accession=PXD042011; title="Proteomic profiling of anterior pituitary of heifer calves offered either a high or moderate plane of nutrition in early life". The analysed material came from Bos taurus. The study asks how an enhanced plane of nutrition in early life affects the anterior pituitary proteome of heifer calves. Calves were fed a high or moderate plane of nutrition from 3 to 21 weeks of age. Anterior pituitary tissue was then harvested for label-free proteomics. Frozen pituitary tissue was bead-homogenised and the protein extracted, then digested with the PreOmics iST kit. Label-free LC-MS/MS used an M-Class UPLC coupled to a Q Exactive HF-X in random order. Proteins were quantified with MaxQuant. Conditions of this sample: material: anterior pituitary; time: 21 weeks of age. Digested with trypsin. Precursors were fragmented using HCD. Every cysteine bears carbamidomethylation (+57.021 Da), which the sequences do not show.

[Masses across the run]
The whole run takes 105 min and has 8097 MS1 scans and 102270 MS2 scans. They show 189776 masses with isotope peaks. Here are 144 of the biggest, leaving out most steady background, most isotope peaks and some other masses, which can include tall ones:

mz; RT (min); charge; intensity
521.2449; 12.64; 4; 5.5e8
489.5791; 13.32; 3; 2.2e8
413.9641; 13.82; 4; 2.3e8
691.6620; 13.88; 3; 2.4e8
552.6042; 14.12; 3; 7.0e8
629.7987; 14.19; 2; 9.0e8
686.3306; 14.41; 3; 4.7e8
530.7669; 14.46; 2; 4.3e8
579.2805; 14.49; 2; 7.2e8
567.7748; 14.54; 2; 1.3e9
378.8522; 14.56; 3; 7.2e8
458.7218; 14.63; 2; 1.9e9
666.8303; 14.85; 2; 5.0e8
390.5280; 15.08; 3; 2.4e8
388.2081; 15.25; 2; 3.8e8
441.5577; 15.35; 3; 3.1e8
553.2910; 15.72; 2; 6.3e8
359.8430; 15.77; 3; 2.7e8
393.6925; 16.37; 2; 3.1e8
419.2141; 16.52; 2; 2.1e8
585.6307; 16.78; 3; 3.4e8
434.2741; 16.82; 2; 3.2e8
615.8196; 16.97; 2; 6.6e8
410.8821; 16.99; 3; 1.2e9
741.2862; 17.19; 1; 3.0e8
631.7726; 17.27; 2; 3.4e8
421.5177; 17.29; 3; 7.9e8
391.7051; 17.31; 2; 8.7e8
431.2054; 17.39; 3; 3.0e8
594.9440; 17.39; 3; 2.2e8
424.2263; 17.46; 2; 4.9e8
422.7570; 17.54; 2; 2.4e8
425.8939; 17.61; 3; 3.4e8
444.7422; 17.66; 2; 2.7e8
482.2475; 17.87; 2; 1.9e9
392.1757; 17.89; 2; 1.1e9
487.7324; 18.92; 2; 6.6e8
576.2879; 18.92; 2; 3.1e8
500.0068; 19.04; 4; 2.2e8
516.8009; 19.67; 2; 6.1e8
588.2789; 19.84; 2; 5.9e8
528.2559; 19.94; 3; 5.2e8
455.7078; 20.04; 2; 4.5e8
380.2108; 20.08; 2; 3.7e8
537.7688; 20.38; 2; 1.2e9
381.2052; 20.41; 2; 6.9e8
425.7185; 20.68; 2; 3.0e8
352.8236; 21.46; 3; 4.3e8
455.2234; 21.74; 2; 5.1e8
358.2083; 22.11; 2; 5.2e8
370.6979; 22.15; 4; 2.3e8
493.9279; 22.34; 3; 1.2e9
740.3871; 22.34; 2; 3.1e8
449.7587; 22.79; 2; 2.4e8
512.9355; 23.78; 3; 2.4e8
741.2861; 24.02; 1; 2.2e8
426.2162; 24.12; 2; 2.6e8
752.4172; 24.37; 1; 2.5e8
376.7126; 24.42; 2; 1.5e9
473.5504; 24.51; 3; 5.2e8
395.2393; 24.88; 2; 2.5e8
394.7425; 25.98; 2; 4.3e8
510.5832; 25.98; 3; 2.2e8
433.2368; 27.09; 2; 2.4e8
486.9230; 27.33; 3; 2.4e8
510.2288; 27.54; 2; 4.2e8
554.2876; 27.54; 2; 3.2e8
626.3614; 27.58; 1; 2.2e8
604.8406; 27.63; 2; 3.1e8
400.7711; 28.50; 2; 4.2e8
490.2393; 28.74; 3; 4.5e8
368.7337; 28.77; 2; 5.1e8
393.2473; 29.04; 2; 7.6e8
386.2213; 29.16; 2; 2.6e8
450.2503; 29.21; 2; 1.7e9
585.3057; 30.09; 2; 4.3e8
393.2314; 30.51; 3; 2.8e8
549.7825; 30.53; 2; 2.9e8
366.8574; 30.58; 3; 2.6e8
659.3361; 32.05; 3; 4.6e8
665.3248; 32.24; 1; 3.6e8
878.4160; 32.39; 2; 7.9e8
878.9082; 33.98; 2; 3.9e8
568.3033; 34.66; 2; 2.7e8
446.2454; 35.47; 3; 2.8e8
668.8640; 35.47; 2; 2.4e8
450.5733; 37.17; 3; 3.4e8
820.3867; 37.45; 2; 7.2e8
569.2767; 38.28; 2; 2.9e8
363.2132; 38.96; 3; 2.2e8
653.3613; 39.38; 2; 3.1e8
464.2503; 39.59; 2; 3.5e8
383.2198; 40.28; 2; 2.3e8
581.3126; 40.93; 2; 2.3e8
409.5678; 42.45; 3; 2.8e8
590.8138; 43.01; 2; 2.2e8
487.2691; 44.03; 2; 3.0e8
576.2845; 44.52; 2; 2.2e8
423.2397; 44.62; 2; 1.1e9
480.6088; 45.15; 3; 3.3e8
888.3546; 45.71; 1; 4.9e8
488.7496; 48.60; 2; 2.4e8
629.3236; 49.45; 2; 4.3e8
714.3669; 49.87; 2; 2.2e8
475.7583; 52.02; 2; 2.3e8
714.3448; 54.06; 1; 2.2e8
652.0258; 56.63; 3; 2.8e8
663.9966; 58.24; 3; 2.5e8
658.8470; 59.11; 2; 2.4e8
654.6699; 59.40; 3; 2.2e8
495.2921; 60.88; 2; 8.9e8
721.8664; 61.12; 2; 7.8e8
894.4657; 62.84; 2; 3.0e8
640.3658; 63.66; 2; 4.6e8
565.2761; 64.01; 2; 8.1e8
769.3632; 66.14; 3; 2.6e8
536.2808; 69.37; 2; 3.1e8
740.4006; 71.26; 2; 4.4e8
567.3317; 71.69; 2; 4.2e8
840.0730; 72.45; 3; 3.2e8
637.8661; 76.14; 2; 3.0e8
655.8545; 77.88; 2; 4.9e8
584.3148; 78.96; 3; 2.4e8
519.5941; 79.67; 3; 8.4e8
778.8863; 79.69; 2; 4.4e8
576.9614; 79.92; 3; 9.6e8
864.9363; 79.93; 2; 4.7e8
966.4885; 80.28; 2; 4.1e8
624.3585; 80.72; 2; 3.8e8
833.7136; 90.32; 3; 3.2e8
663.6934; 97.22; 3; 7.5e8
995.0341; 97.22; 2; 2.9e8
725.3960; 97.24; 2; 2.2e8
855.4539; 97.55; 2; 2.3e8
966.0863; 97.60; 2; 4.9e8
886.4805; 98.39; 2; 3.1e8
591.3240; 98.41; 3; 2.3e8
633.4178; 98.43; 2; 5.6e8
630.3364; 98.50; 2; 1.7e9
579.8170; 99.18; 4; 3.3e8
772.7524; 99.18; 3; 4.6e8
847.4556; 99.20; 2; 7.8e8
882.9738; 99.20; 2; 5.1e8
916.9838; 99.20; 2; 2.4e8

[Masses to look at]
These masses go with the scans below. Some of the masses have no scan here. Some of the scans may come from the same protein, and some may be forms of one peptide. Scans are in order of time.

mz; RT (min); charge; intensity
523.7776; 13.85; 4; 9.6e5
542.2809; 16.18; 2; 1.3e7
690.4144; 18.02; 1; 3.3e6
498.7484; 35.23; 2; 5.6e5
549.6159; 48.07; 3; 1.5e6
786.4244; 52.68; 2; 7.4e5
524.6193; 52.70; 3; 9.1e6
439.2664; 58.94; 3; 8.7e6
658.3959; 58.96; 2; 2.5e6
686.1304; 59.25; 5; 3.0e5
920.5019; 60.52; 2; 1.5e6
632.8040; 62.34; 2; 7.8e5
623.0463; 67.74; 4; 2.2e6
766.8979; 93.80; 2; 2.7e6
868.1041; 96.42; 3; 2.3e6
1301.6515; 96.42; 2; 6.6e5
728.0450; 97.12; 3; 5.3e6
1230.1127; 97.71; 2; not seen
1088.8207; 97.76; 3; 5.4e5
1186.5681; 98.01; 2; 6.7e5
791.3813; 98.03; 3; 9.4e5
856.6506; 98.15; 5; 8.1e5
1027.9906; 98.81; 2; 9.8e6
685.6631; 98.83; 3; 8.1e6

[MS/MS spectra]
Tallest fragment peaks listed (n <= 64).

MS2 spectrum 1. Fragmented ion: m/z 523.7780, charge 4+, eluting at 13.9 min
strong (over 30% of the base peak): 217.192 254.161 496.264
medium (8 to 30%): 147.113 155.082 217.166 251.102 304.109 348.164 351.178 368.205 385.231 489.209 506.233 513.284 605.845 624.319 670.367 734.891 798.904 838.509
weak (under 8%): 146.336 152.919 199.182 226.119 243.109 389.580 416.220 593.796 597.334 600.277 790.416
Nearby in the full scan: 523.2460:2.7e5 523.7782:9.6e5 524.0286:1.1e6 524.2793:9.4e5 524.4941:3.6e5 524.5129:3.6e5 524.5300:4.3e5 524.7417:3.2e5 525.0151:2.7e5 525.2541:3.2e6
Peak labels: [(254.161, "b2"), (496.264, "b4"), (734.891, "y12++"), (670.367, "y11++"), (368.205, "b3"), (624.319, "b5"), (351.178, "b3-NH3"), (605.845, "y10++"), (147.113, "y1"), (838.509, "y7"), (790.416, "y13-NH3++"), (597.334, "y10-NH3++"), (243.109, "internal-NQ")]
Putative IDs:
- RPNQQEESERPVERPLK (99%)
From: SRSF protein kinase 1 (SRPK1, A0AAA9T593)

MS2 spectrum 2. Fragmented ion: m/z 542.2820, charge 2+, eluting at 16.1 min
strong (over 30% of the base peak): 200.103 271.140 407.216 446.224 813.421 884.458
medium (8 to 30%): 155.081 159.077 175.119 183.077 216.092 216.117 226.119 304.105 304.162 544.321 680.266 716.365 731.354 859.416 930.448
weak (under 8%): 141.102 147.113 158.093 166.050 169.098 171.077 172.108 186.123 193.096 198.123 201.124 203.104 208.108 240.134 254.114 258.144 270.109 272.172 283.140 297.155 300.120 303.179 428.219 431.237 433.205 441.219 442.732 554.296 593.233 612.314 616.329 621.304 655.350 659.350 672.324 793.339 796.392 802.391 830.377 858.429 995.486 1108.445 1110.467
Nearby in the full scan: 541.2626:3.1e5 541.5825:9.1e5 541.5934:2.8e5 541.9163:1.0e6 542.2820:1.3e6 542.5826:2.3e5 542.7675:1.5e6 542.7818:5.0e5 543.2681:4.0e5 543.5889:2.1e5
Peak labels: [(813.421, "y7"), (200.103, "b2"), (884.458, "y8"), (271.140, "b3"), (407.216, "y7++"), (183.077, "b2-NH3"), (175.119, "y1"), (172.108, "a2"), (254.114, "b3-NH3"), (442.732, "y8++"), (659.350, "b7"), (796.392, "y7-NH3"), (995.486, "y9-NH3"), (158.093, "y1-NH3")]
Putative IDs:
- AQAALFGSYR (85%)
From: DENN domain containing 1B (DENND1B, A0AAA9SQV5)

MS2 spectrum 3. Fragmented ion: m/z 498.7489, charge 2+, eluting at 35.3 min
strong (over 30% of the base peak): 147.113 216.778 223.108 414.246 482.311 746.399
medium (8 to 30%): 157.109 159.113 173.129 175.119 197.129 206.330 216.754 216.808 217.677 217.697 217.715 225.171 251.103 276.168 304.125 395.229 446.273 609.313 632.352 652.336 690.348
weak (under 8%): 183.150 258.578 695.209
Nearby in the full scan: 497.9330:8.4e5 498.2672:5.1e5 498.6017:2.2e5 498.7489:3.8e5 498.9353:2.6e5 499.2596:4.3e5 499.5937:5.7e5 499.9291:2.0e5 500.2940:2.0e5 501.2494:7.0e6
Peak labels: [(223.108, "a2"), (746.399, "y6"), (446.273, "y4"), (175.119, "y1"), (632.352, "y5"), (251.103, "b2"), (276.168, "y2"), (157.109, "y1-H2O")]
Putative IDs:
- SYNWAVTR (99%)
From: Small ribosomal subunit protein mS26 (MRPS26, Q3SZ86)

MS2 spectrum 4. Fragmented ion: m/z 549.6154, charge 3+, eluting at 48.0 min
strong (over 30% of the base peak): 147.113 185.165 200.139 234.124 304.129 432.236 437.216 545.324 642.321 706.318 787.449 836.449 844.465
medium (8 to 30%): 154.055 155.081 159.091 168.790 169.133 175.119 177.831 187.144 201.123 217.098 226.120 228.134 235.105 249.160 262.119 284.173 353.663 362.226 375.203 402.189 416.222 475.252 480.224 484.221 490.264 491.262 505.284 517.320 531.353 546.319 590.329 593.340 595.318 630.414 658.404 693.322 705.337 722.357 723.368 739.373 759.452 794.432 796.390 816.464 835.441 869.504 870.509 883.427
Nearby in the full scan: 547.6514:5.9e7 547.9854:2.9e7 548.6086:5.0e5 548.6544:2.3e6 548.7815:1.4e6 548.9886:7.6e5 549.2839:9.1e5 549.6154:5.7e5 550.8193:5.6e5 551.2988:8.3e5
Peak labels: [(706.318, "y6"), (844.465, "b7"), (642.321, "y6-CH4SO"), (545.324, "b4"), (787.449, "b6"), (432.236, "b3"), (658.404, "b5"), (175.119, "y1"), (739.373, "y7-CH4SO"), (402.189, "y7++"), (630.414, "a5"), (796.390, "y8-CH4SO"), (480.224, "y4"), (353.663, "y6++"), (759.452, "a6")]
Putative IDs:
- RFQLLEGPPETM[+15.9949]GR (99%)
From: Rab GDP dissociation inhibitor alpha (GDI1, P21856)

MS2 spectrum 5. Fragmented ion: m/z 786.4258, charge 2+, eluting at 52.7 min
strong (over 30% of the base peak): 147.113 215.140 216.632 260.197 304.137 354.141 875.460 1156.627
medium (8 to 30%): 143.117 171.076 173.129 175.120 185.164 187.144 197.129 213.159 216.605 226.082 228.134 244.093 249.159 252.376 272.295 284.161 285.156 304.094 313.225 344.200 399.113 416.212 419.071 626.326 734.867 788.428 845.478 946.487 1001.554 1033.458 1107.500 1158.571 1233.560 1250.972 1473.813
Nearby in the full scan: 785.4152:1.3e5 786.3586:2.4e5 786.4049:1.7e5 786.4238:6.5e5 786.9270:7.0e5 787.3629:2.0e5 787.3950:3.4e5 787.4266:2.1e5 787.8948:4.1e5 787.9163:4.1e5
Peak labels: [(1156.627, "y10"), (215.140, "b2"), (875.460, "y7"), (147.113, "y1"), (260.197, "y2"), (946.487, "y8"), (187.144, "a2"), (284.161, "b3-H2O"), (788.428, "y6"), (416.212, "b4"), (197.129, "b2-H2O")]
Putative IDs:
- LTSNPLASHDYILK (99%)
From: Endoplasmic reticulum-Golgi intermediate compartment protein (ERGIC1, A0AAA9T3D4)

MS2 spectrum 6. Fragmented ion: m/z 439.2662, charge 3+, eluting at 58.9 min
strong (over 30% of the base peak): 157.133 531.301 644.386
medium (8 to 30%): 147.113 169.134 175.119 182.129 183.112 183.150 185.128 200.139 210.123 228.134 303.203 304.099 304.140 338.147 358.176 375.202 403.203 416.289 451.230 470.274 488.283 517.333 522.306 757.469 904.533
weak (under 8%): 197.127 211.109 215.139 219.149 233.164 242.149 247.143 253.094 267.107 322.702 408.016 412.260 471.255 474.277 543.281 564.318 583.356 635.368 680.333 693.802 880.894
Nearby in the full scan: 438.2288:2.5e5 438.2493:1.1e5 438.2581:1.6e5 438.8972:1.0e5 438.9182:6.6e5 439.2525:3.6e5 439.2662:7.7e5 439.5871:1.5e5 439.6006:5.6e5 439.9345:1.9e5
Peak labels: [(157.133, "a2"), (531.301, "y5"), (644.386, "y6"), (200.139, "internal-QV-CO"), (904.533, "y8"), (185.128, "b2"), (228.134, "internal-QV"), (757.469, "y7"), (375.202, "internal-QVF"), (147.113, "y1"), (247.143, "internal-VF"), (219.149, "internal-VF-CO"), (474.277, "y4"), (412.260, "b4"), (242.149, "internal-IQ"), (322.702, "y6++")]
Putative IDs:
- AIQVFLLGGNRK (99%)
From: Laminin subunit alpha-5 (LAMA5, A0A3Q1MA79)
Probably co-isolated: EHALLAYTLGVK (3+, m/z 438.92): b2 267.107, y3 303.203, b3 338.147, y4 416.289, b4 451.230, y5 517.333, b5 564.318

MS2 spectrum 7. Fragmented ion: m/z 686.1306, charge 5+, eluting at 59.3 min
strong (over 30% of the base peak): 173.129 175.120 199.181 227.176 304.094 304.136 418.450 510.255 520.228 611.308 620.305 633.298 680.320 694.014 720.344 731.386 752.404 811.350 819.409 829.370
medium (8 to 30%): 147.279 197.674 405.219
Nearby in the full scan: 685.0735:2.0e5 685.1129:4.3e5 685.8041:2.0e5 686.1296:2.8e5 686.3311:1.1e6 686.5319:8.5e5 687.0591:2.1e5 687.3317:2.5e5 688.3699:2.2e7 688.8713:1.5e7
Peak labels: [(520.228, "y4"), (720.344, "y6"), (819.409, "y7"), (611.308, "b6"), (680.320, "b7-H2O"), (175.120, "y1"), (829.370, "b8"), (811.350, "b8-H2O"), (510.255, "b5")]
Putative IDs:
- HGMALTSMYQNSNIQIHHYPNGIVTVNCAR (60%)
From: Transforming growth factor-beta-induced protein ig-h3 (TGFBI, P55906), if the peptide is right

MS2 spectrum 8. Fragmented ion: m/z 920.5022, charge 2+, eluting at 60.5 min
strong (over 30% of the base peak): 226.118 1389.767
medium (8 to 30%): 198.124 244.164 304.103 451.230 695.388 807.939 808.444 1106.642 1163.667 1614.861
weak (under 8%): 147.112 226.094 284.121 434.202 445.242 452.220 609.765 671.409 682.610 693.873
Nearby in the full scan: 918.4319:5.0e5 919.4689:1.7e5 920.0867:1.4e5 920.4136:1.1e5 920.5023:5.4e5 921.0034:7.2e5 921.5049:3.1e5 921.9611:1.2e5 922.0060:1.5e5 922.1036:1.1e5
Peak labels: [(226.118, "b2"), (1389.767, "y14"), (198.124, "a2"), (451.230, "b4"), (1614.861, "y16"), (244.164, "y2"), (1106.642, "y11"), (1163.667, "y12"), (808.444, "y16++ isotope"), (695.388, "y14++"), (807.939, "y16++"), (445.242, "y5"), (284.121, "internal-PEG"), (434.202, "b4-NH3"), (671.409, "y7"), (147.112, "y1")]
Putative IDs:
- PQPQPEGPPQLLLGGSPK (90%)
From: Laminin subunit alpha-5 (LAMA5, A0A3Q1MA79)

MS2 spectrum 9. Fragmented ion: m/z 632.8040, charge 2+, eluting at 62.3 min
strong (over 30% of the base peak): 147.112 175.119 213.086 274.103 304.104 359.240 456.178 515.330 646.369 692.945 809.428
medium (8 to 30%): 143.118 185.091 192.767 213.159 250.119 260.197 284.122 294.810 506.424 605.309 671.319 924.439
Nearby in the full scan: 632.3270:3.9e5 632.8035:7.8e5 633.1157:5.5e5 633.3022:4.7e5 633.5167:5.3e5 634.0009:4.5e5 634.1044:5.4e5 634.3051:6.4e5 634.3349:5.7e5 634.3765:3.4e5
Peak labels: [(515.330, "y5"), (456.178, "b5"), (359.240, "y3"), (274.103, "internal-TGD"), (646.369, "y6"), (809.428, "y7"), (175.119, "y1"), (284.122, "b3")]
Putative IDs:
- [-17.0265]-QATGDYMGVALR (99%)
From: Laminin subunit alpha-5 (LAMA5, A0A3Q1MA79)

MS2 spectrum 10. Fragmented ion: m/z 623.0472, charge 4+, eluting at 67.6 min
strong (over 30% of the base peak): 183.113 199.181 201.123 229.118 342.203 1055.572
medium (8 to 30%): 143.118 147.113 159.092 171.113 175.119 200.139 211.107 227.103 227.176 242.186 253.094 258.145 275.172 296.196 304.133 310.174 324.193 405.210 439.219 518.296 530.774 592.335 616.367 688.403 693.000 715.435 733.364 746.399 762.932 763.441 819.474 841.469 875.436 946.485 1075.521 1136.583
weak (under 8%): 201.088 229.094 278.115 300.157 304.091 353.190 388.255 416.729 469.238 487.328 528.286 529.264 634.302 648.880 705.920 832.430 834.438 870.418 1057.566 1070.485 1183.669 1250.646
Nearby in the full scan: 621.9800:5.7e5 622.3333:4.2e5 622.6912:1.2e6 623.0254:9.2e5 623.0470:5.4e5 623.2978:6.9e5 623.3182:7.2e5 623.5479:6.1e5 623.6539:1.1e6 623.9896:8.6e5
Peak labels: [(439.219, "y3"), (310.174, "y2"), (211.107, "y3-H2O++"), (147.113, "y1"), (733.364, "b6"), (159.092, "immonium W"), (253.094, "b2"), (416.729, "b7++"), (1070.485, "y8"), (832.430, "b7"), (634.302, "b5"), (870.418, "y6")]
Putative IDs:
- DHRPQVVWDSQAAEHFFEYK (90%)
From: Chitinase domain-containing protein 1 (CHID1, Q5EAB4)
Probably co-isolated: EVIDLIKPDQVEVIQK (3+, m/z 622.69): b2 229.118, y2 275.172, b3 342.203, y3 388.255, y5 616.367, y6 715.435, y9 1055.572, y10 1183.669

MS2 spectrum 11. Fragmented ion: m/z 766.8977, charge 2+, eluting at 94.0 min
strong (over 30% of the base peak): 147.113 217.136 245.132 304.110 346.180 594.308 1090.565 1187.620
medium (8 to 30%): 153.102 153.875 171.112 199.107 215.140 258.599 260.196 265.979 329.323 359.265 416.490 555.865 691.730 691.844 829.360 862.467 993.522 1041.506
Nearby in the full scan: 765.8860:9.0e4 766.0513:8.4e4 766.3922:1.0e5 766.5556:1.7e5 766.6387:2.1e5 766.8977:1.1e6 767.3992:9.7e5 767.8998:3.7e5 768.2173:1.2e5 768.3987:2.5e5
Peak labels: [(217.136, "a2"), (594.308, "y11++"), (1187.620, "y11"), (1090.565, "y10"), (147.113, "y1"), (346.180, "b3"), (245.132, "b2"), (171.112, "internal-TP-CO"), (359.265, "y3"), (862.467, "y8"), (1041.506, "b10-H2O"), (199.107, "internal-TP"), (993.522, "y9"), (260.196, "y2"), (215.140, "internal-LT")]
Putative IDs:
- MLTPPMGTVMDVLK (99%)
From: Transforming growth factor-beta-induced protein ig-h3 (TGFBI, P55906)

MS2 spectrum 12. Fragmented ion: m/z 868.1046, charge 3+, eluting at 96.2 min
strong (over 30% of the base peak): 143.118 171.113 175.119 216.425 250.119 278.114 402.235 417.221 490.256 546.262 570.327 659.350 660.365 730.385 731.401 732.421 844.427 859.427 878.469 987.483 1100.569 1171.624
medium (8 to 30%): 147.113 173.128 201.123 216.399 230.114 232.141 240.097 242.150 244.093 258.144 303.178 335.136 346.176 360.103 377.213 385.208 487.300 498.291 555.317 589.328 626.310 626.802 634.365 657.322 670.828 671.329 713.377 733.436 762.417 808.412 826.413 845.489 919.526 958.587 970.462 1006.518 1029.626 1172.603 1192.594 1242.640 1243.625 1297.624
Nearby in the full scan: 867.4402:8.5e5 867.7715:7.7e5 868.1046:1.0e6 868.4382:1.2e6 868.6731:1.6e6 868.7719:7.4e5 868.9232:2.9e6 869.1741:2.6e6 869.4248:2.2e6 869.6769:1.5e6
Peak labels: [(143.118, "a2"), (731.401, "y7"), (660.365, "y6"), (175.119, "y1"), (171.113, "b2"), (878.469, "y8"), (490.256, "y4"), (1297.624, "b14"), (1192.594, "y11"), (242.150, "internal-AAV"), (589.328, "y5"), (1006.518, "y9"), (360.103, "internal-DED"), (258.144, "internal-AVS")]
Putative IDs:
- LGGAGPATLSIDEDIGEQFAAVSIDR (90%)
From: Laminin subunit alpha-5 (LAMA5, A0A3Q1MA79)

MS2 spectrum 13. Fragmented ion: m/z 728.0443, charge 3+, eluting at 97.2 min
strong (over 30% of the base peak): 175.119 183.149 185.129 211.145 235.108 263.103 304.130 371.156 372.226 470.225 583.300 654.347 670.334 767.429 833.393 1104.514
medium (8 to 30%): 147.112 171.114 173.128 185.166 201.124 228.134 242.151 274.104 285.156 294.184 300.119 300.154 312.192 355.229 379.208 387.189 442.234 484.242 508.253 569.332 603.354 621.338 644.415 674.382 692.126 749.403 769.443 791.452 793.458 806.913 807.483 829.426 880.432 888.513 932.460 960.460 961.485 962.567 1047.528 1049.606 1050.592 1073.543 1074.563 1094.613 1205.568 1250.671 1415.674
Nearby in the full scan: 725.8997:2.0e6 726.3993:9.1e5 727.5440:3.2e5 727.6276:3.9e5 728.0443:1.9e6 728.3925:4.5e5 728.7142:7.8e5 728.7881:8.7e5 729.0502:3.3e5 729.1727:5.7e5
Peak labels: [(833.393, "y7"), (583.300, "y5"), (670.334, "y6"), (185.129, "b2"), (767.429, "b8"), (1104.514, "y10"), (470.225, "internal-PSDAV"), (175.119, "y1"), (371.156, "internal-PSDA"), (484.242, "internal-PLTGD"), (932.460, "y8"), (1205.568, "y11"), (1415.674, "y13"), (379.208, "y3"), (274.104, "internal-SDA"), (312.192, "internal-PLT"), (300.119, "internal-PSD"), (1250.671, "b13"), (294.184, "internal-PLT-H2O"), (387.189, "internal-LTGD")]
Putative IDs:
- LALPSDAVPLTGDVYSGFGFR (99%)
From: Laminin subunit alpha-5 (LAMA5, A0A3Q1MA79)

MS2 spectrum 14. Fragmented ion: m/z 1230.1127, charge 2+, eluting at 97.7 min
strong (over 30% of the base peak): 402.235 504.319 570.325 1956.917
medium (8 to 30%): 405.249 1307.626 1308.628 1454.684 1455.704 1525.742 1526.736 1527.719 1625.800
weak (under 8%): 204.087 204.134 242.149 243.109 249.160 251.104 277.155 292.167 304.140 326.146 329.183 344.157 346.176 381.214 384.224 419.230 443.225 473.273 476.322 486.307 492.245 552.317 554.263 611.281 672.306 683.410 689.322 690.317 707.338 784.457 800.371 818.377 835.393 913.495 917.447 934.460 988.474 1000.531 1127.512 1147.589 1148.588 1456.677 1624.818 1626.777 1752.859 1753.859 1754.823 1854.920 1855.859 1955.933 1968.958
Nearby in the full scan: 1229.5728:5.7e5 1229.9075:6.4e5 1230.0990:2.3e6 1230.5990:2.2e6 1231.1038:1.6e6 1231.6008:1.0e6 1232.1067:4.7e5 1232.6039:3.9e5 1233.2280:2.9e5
Peak labels: [(504.319, "b4"), (405.249, "b3"), (1955.933, "y18"), (486.307, "b4-H2O"), (554.263, "y4"), (249.160, "a2"), (1148.588, "b10"), (277.155, "b2"), (611.281, "y5"), (476.322, "a4"), (1754.823, "y16-NH3"), (1127.512, "y10")]
Putative IDs:
- IYKVPSTETEALASNLMGMFEK (90%)
From: Rab GDP dissociation inhibitor alpha (GDI1, P21856)

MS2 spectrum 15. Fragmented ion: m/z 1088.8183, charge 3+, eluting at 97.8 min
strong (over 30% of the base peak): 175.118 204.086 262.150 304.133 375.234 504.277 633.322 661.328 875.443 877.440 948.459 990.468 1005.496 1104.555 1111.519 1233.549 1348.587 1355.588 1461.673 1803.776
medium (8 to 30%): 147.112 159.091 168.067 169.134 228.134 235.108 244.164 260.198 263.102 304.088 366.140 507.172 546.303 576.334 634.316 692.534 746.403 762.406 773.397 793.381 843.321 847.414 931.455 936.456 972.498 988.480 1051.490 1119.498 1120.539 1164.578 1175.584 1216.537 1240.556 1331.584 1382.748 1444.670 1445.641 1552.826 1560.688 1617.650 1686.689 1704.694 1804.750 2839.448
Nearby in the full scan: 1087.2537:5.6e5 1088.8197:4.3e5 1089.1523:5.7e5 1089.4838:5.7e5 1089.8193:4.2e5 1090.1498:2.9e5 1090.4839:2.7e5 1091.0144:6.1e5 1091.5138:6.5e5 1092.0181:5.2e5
Peak labels: [(1348.587, "y11"), (1461.673, "y12"), (990.468, "y8"), (633.322, "y5"), (1233.549, "y10"), (948.459, "b7"), (262.150, "y2"), (504.277, "y4"), (661.328, "b5"), (1355.588, "b10"), (175.118, "y1"), (375.234, "y3"), (875.443, "y7"), (1111.519, "b8"), (1803.776, "b14"), (1240.556, "b9"), (746.403, "y6"), (159.091, "immonium W"), (1119.498, "y9"), (1704.694, "b13"), (1686.689, "b13-H2O"), (847.414, "b6"), (1216.537, "y10-NH3"), (546.303, "b4"), (507.172, "internal-EDFD"), (235.108, "internal-DF-CO"), (263.102, "internal-DF")]
Putative IDs:
- LRFEDWTYEDFDSVLDNEDEIEELSR (99%)
From: Chitinase domain-containing protein 1 (CHID1, Q5EAB4)

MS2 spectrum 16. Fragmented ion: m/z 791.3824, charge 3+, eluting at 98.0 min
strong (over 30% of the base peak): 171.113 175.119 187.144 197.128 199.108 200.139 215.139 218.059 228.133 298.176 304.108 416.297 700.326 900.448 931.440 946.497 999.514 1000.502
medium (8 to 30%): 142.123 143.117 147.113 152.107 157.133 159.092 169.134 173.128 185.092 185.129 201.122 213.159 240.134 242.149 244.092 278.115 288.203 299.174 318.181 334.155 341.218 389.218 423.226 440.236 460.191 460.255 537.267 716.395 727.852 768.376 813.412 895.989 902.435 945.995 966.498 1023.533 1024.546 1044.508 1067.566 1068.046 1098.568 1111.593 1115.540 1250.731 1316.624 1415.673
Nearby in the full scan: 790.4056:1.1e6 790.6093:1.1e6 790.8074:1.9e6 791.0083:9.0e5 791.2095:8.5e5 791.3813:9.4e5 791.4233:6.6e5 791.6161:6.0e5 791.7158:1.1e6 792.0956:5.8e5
Peak labels: [(900.448, "y7"), (999.514, "y8"), (700.326, "y5"), (218.059, "b2"), (813.412, "y6"), (537.267, "y4"), (147.113, "y1"), (1098.568, "y9"), (423.226, "y3"), (460.191, "b4"), (902.435, "b8")]
Putative IDs:
- GCIELDTLNEEVVSLYNFEK (99%)
From: Laminin subunit alpha-5 (LAMA5, A0A3Q1MA79)
Probably co-isolated: FGLALAVAGGVVNSALYNVDAGHR (3+, m/z 791.09): y1 175.119, b3 318.181, b4 389.218, y4 440.236, y7 768.376, y8 931.440

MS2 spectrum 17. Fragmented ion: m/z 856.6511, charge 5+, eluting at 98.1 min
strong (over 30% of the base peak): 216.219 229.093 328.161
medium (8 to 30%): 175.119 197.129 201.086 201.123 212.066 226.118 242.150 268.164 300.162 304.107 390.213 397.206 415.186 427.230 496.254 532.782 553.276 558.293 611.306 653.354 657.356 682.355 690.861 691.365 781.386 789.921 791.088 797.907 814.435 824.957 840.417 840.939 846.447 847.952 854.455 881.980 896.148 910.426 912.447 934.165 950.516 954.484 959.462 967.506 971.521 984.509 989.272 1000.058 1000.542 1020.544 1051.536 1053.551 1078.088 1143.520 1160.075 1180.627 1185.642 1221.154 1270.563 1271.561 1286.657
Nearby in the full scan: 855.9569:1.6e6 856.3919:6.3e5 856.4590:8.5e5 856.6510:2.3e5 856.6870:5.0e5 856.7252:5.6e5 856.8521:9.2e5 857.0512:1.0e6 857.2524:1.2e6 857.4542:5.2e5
Peak labels: [(328.161, "b3"), (229.093, "b2"), (427.230, "b4"), (984.509, "b9"), (814.435, "y23+++"), (950.516, "y17++"), (175.119, "y1"), (1185.642, "y22++"), (934.165, "y26+++"), (532.782, "y9++"), (789.921, "y14++"), (201.123, "internal-IS"), (967.506, "y8"), (691.365, "b13++ isotope"), (797.907, "b15++"), (690.861, "b13++"), (212.066, "b2-NH3"), (1221.154, "y23++"), (881.980, "y16++"), (653.354, "y11++"), (611.306, "internal-PVAEVD"), (1180.627, "b11"), (397.206, "internal-EPVA"), (496.254, "b5-H2O"), (300.162, "a3"), (1078.088, "y20++"), (854.455, "b16++"), (226.118, "internal-QP"), (197.129, "internal-PV"), (201.086, "internal-AE"), (242.150, "internal-LQ"), (268.164, "internal-PVA")]
Putative IDs:
- NNVVSVNKEPVAEVDIMATNGVVHAISSVLQPPANRPQER (99%)
From: Transforming growth factor-beta-induced protein ig-h3 (TGFBI, P55906)

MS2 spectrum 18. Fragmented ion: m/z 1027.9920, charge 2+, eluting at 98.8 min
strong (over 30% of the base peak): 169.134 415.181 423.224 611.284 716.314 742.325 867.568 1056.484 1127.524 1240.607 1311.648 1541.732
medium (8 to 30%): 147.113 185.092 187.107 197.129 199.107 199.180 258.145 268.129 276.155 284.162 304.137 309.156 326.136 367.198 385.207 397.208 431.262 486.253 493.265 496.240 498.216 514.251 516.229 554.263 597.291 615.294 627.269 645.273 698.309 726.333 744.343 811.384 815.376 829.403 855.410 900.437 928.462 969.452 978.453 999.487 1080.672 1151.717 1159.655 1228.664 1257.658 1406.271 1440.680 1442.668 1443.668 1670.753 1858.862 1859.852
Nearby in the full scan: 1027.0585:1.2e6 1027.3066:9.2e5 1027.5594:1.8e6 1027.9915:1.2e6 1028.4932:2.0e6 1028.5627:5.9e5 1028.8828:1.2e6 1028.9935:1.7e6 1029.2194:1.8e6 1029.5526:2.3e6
Compared with scan 14, the neutral mass is about 404.24 Da lighter. The peaks in common include scan 14's y4, y5 and y10. Moved by the same mass: scan 14's b10 to 744.343 (b7 here).
Peak labels: [(1127.524, "y10"), (1056.484, "y9"), (611.284, "y5"), (1240.607, "y11"), (1311.648, "y12"), (423.224, "y3"), (1541.732, "y14"), (742.325, "y6"), (415.181, "internal-PSTE"), (169.134, "a2"), (197.129, "b2"), (1440.680, "y13"), (815.376, "b8"), (514.251, "b5"), (147.113, "y1"), (1859.852, "y17 isotope"), (645.273, "internal-PSTETE"), (969.452, "y8"), (744.343, "b7"), (1858.862, "y17"), (276.155, "y2"), (928.462, "b9"), (855.410, "y7"), (597.291, "b6-H2O"), (978.453, "y18++"), (284.162, "b3"), (496.240, "b5-H2O"), (367.198, "b4-H2O"), (185.092, "internal-PS"), (615.294, "b6"), (726.333, "b7-H2O"), (554.263, "y4"), (486.253, "a5"), (516.229, "internal-PSTET"), (999.487, "b10"), (385.207, "b4"), (258.145, "y2-H2O")]
Putative IDs:
- VPSTETEALASNLMGMFEK (99%)
From: Rab GDP dissociation inhibitor alpha (GDI1, P21856)

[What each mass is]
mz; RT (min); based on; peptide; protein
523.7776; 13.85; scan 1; RPNQQEESERPVERPLK; SRPK1
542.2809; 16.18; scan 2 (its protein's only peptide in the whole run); AQAALFGSYR; DENND1B (rests on one peptide)
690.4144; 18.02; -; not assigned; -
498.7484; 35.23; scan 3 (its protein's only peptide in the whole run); SYNWAVTR; MRPS26 (rests on one peptide)
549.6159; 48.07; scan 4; RFQLLEGPPETM[+15.9949]GR; GDI1
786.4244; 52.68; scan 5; LTSNPLASHDYILK; ERGIC1
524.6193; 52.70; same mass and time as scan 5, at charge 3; LTSNPLASHDYILK; ERGIC1
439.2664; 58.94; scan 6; AIQVFLLGGNRK; LAMA5
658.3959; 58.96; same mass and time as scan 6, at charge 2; AIQVFLLGGNRK; LAMA5
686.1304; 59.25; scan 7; HGMALTSMYQNSNIQIHHYPNGIVTVNCAR (uncertain); TGFBI, if the peptide is right
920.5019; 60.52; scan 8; PQPQPEGPPQLLLGGSPK; LAMA5
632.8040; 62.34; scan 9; [-17.0265]-QATGDYMGVALR; LAMA5
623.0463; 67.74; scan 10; DHRPQVVWDSQAAEHFFEYK; CHID1
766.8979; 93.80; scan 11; MLTPPMGTVMDVLK; TGFBI
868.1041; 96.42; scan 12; LGGAGPATLSIDEDIGEQFAAVSIDR; LAMA5
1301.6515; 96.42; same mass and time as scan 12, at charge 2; LGGAGPATLSIDEDIGEQFAAVSIDR; LAMA5
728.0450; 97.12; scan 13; LALPSDAVPLTGDVYSGFGFR; LAMA5
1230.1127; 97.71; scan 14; IYKVPSTETEALASNLMGMFEK; GDI1
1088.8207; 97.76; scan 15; LRFEDWTYEDFDSVLDNEDEIEELSR; CHID1
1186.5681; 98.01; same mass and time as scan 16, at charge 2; GCIELDTLNEEVVSLYNFEK; LAMA5
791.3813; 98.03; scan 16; GCIELDTLNEEVVSLYNFEK; LAMA5
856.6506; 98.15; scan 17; NNVVSVNKEPVAEVDIMATNGVVHAISSVLQPPANRPQER; TGFBI
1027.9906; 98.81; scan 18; VPSTETEALASNLMGMFEK; GDI1
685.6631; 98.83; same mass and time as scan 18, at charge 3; VPSTETEALASNLMGMFEK; GDI1

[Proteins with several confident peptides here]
- Scans 4, 14 and 18: 3 peptides of Rab GDP dissociation inhibitor alpha (GDI1, P21856). These scans cover residues 55-68 and 116-137 of its 447 residues.
- Scans 6, 8, 9, 12, 13 and 16: 6 peptides of Laminin subunit alpha-5 (LAMA5, A0A3Q1MA79). These scans cover residues 2780-2791, 2801-2826, 2889-2908, 3018-3029, 3127-3147 and 3225-3242 of its 3686 residues.
- Scans 10 and 15: 2 peptides of Chitinase domain-containing protein 1 (CHID1, Q5EAB4). These scans cover residues 150-175 and 327-346 of its 393 residues.
- Scans 11 and 17: 2 peptides of Transforming growth factor-beta-induced protein ig-h3 (TGFBI, P55906). These scans cover residues 497-510 and 603-642 of its 683 residues. Scan 7 may belong here too.